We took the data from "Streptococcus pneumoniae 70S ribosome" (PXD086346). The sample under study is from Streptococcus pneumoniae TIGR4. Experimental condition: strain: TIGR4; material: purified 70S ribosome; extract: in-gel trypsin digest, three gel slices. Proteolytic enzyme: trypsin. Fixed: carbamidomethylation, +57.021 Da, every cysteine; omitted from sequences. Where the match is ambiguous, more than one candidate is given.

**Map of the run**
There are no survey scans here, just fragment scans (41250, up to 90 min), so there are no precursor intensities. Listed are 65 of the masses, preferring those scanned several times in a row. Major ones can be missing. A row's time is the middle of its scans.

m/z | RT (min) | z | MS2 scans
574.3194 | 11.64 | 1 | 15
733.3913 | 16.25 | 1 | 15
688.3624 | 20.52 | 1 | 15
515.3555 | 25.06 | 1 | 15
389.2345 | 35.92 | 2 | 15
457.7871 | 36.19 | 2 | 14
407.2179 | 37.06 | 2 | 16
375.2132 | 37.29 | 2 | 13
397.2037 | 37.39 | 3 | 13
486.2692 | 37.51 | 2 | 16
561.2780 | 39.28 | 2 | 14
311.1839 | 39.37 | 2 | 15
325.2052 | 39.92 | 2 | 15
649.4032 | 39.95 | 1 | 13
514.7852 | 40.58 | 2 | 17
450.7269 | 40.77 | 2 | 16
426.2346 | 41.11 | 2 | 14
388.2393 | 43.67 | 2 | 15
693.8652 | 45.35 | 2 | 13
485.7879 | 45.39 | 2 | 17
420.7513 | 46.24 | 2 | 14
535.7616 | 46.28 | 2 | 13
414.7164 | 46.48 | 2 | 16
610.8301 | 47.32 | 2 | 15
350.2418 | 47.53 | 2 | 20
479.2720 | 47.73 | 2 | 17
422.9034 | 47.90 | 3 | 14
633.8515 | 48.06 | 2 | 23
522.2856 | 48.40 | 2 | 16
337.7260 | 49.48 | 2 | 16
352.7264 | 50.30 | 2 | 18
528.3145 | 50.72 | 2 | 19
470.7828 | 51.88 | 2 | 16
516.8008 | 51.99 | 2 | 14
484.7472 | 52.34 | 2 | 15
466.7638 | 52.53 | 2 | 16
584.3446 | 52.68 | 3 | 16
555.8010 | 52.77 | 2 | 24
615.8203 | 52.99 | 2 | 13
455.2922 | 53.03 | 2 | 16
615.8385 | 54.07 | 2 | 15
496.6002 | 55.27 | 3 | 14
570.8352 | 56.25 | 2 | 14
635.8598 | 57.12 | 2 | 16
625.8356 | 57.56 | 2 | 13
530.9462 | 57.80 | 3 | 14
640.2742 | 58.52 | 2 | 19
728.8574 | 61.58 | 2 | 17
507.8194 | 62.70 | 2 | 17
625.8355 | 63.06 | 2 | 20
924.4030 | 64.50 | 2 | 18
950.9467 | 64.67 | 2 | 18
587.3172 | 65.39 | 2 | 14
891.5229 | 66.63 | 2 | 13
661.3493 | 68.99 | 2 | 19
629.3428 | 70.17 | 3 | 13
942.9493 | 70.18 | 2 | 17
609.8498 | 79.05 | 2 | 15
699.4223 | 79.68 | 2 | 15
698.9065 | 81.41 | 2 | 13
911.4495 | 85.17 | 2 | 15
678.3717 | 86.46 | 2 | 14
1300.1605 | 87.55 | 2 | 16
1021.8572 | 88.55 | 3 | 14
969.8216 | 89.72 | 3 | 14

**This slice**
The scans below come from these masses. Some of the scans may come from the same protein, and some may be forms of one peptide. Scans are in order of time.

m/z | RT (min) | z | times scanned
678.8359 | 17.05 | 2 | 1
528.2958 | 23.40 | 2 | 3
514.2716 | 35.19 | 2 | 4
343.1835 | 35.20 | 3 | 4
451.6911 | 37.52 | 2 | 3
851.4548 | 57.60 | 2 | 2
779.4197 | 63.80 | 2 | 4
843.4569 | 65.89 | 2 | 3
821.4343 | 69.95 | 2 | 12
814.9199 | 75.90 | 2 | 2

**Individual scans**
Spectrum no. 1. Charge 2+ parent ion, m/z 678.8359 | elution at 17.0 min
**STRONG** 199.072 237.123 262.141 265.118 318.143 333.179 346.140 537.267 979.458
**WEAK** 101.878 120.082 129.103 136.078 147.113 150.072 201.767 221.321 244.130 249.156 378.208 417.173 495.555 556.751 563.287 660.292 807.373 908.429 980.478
Peptide candidates:
1) TYIATSSEDKNK - fairly confident, 90%
Source protein: Riboflavin biosynthesis protein RibD (ribD, A0A0H2UN84)
Annotation: 129.103 is y1-18 | 136.078 is Imm-Y | 147.113 is y1 | 237.123 is a2 | 244.130 is y2-17 | 265.118 is b2 | 378.208 is b3 | 807.373 is y7 | 908.429 is y8 | 979.458 is y9

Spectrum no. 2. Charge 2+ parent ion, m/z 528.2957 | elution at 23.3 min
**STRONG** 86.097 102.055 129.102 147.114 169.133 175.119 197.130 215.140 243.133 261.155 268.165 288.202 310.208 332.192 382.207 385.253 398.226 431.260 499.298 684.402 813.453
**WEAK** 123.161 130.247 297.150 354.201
Peptide candidates:
1) LEEGKNPIR - confident, 99%
Source protein: Riboflavin biosynthesis protein RibD (ribD, A0A0H2UN84)
Annotation: 86.097 is Imm-L/I | 102.055 is Imm-E | 175.119 is y1 | 215.140 is a2 | 243.133 is b2 | 288.202 is y2 | 385.253 is y3 | 398.226 is y7-18^2 | 499.298 is y4 | 684.402 is y6 | 813.453 is y7

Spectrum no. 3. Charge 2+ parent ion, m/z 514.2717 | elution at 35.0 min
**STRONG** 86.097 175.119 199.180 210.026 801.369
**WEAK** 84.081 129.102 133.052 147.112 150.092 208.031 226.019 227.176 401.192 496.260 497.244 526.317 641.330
Peptide candidates:
1) IICDTHLR - confident, 99%
Source protein: Riboflavin biosynthesis protein RibD (ribD, A0A0H2UN84)
Annotation: 86.097 is Imm-L/I | 175.119 is y1 | 199.180 is a2 | 227.176 is b2 | 401.192 is y6^2 | 526.317 is y4 | 641.330 is y5 | 801.369 is y6

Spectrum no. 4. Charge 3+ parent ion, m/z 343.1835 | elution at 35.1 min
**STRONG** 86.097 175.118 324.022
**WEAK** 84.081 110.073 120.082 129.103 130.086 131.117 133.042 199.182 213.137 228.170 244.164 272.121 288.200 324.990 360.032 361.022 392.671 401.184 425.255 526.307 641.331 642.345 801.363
Same neutral mass as scan 3, at another charge and at about the same time. Recurring here: scan 3's y1, y4, y5, y6 and y6^2.
Peptide candidates:
1) IICDTHLR - confident, 99%
Source protein: Riboflavin biosynthesis protein RibD (ribD, A0A0H2UN84)
Annotation: 86.097 is Imm-L/I | 110.073 is Imm-H | 133.042 is Imm-C(cam) | 175.118 is y1 | 199.182 is a2 | 213.137 is y3^2 | 288.200 is y2 | 392.671 is y6-17^2 | 401.184 is y6^2 | 425.255 is y3 | 526.307 is y4 | 641.331 is y5 | 801.363 is y6

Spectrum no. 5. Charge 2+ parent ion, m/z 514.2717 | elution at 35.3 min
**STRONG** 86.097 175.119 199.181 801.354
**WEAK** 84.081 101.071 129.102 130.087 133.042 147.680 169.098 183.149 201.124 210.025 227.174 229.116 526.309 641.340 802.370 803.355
Same precursor as scan 3 and at about the same time. Shared peaks include scan 3's b2, y1, y4, y5 and y6.
Peptide candidates:
1) IICDTHLR - confident, 99%
Source protein: Riboflavin biosynthesis protein RibD (ribD, A0A0H2UN84)
Annotation: 86.097 is Imm-L/I | 133.042 is Imm-C(cam) | 175.119 is y1 | 199.181 is a2 | 227.174 is b2 | 526.309 is y4 | 641.340 is y5 | 801.354 is y6

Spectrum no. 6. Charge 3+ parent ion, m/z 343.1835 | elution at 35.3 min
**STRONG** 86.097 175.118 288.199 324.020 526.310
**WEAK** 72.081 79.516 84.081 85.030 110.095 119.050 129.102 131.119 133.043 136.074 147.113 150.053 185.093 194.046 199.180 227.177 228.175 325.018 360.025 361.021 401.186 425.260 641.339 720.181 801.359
Same precursor as scan 4 and at about the same time. The peaks in common include that scan's y1, y2, y3, y4, y5, y6 and y6^2.
Peptide candidates:
1) IICDTHLR - confident, 99%
Source protein: Riboflavin biosynthesis protein RibD (ribD, A0A0H2UN84)
Annotation: 86.097 is Imm-L/I | 133.043 is Imm-C(cam) | 175.118 is y1 | 199.180 is a2 | 227.177 is b2 | 288.199 is y2 | 401.186 is y6^2 | 425.260 is y3 | 526.310 is y4 | 641.339 is y5 | 801.359 is y6

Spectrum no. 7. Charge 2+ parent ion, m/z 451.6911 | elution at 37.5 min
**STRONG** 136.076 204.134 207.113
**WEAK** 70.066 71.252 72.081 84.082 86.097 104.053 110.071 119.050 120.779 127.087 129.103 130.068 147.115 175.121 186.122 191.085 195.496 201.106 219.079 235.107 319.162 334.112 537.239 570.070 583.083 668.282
Peptide candidates:
1) YAMSMDGK - confident, 99%
Source protein: Riboflavin biosynthesis protein RibD (ribD, A0A0H2UN84)
Annotation: 84.082 is Imm-K-17 | 104.053 is Imm-M | 129.103 is y1-18 | 136.076 is Imm-Y | 147.115 is y1 | 191.085 is MS-28 internal | 204.134 is y2 | 207.113 is a2 | 219.079 is MS internal | 235.107 is b2 | 319.162 is y3 | 537.239 is y5 | 668.282 is y6

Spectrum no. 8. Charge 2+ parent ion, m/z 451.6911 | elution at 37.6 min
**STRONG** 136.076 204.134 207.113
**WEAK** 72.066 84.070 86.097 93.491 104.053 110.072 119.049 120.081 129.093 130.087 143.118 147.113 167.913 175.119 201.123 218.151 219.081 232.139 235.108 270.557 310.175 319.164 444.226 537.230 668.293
The same precursor as scan 7 and at about the same time. Shared peaks include that scan's b2, y1, y2, y3 and y5.
Peptide candidates:
1) YAMSMDGK - confident, 99%
Source protein: Riboflavin biosynthesis protein RibD (ribD, A0A0H2UN84)
Annotation: 104.053 is Imm-M | 130.087 is y1-17 | 136.076 is Imm-Y | 147.113 is y1 | 204.134 is y2 | 207.113 is a2 | 219.081 is MS internal | 235.108 is b2 | 319.164 is y3 | 537.230 is y5

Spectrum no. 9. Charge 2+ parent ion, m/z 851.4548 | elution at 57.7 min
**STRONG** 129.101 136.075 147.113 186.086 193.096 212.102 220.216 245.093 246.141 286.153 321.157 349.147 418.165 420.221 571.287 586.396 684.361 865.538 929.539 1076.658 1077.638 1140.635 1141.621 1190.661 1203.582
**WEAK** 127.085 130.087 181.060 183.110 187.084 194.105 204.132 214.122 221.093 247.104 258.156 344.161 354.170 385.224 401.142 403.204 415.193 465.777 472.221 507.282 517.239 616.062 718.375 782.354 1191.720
Peptide candidates:
1) GAGYVNPNPM[+15.9949]VGAVIVK - fairly confident, 90%
Source protein: Riboflavin biosynthesis protein RibD (ribD, A0A0H2UN84)
Annotation: 129.101 is y1-18 | 130.087 is y1-17 | 136.075 is Imm-Y | 147.113 is y1 | 186.086 is b3 | 344.161 is PM[+15.9949]V internal | 349.147 is b4 | 472.221 is PM[+15.9949]VGA internal | 571.287 is PM[+15.9949]VGAV internal | 586.396 is y6 | 865.538 is y9-64 | 929.539 is y9 | 1140.635 is y11

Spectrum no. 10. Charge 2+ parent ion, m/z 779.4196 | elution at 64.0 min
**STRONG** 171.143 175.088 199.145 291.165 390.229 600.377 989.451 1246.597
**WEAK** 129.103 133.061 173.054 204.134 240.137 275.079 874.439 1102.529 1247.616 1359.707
Peptide candidates:
1) VVIGSLDCNPIVSGK - confident, 99%
Source protein: Riboflavin biosynthesis protein RibD (ribD, A0A0H2UN84)
Annotation: 129.103 is y1-18 | 199.145 is b2 | 204.134 is y2 | 275.079 is CN internal | 291.165 is y3 | 390.229 is y4 | 600.377 is y6 | 874.439 is y8 | 1246.597 is y12 | 1359.707 is y13

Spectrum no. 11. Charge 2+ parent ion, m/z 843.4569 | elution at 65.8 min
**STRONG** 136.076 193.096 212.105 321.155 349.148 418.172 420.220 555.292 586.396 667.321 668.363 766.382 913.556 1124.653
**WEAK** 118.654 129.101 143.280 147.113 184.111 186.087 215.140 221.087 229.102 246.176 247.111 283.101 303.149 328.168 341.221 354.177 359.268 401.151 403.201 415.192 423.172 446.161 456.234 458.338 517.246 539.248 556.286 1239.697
Relative to scan 9, the neutral mass is about 16.00 Da lighter. Shared peaks include scan 9's b3, b4, y1 and y6. Shifted by that mass: that scan's y9 to 913.556, y11 to 1124.653.
Peptide candidates:
1) GAGYVNPNPMVGAVIVK - confident, 99%
Source protein: Riboflavin biosynthesis protein RibD (ribD, A0A0H2UN84)
Annotation: 129.101 is y1-18 | 136.076 is Imm-Y | 147.113 is y1 | 186.087 is b3 | 321.155 is a4 | 328.168 is PMV internal | 341.221 is GAVI internal | 349.148 is b4 | 359.268 is y3 | 458.338 is y4 | 586.396 is y6 | 913.556 is y9 | 1124.653 is y11

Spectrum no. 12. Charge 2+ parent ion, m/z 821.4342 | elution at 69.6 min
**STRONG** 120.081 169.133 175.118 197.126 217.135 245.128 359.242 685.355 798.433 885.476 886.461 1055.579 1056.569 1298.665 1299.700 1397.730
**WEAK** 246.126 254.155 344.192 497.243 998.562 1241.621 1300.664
Peptide candidates:
1) FPVGGEGISLPNDAIR - confident, 99%
Source protein: Riboflavin biosynthesis protein RibD (ribD, A0A0H2UN84)
Annotation: 120.081 is Imm-F | 169.133 is PV-28 internal | 175.118 is y1 | 197.126 is PV internal | 217.135 is a2 | 245.128 is b2 | 344.192 is b3 | 359.242 is y3 | 685.355 is y6 | 798.433 is y7 | 885.476 is y8 | 998.562 is y9 | 1055.579 is y10 | 1298.665 is y13 | 1397.730 is y14

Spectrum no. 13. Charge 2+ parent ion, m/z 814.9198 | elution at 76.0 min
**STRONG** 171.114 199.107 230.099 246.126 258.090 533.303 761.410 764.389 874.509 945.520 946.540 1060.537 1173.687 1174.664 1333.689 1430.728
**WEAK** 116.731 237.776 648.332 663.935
Peptide candidates:
1) TPPCIDAIIDSGITR - confident, 99%
Source protein: Riboflavin biosynthesis protein RibD (ribD, A0A0H2UN84)
Annotation: 171.114 is a2 | 199.107 is b2 | 258.090 is PC internal | 533.303 is y5 | 648.332 is y6 | 761.410 is y7 | 764.389 is y14^2 | 874.509 is y8 | 945.520 is y9 | 1333.689 is y12 | 1430.728 is y13

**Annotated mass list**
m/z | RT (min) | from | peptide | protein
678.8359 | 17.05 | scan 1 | TYIATSSEDKNK | ribD
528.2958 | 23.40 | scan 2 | LEEGKNPIR | ribD
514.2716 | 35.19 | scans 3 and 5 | IICDTHLR | ribD
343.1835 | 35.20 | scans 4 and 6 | IICDTHLR | ribD
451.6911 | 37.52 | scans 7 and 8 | YAMSMDGK | ribD
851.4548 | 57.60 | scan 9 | GAGYVNPNPM[+15.9949]VGAVIVK | ribD
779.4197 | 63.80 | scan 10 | VVIGSLDCNPIVSGK | ribD
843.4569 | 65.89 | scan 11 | GAGYVNPNPMVGAVIVK | ribD
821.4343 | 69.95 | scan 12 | FPVGGEGISLPNDAIR | ribD
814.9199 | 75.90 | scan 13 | TPPCIDAIIDSGITR | ribD

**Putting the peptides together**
- Scans 1, 2, 3, 4, 5, 6, 7, 8, 9, 10, 11, 12 and 13: 8 peptides of Riboflavin biosynthesis protein RibD (ribD, A0A0H2UN84). These scans cover residues 17-33, 81-110, 153-160, 208-224, 240-251 and 325-340 of its 366 residues.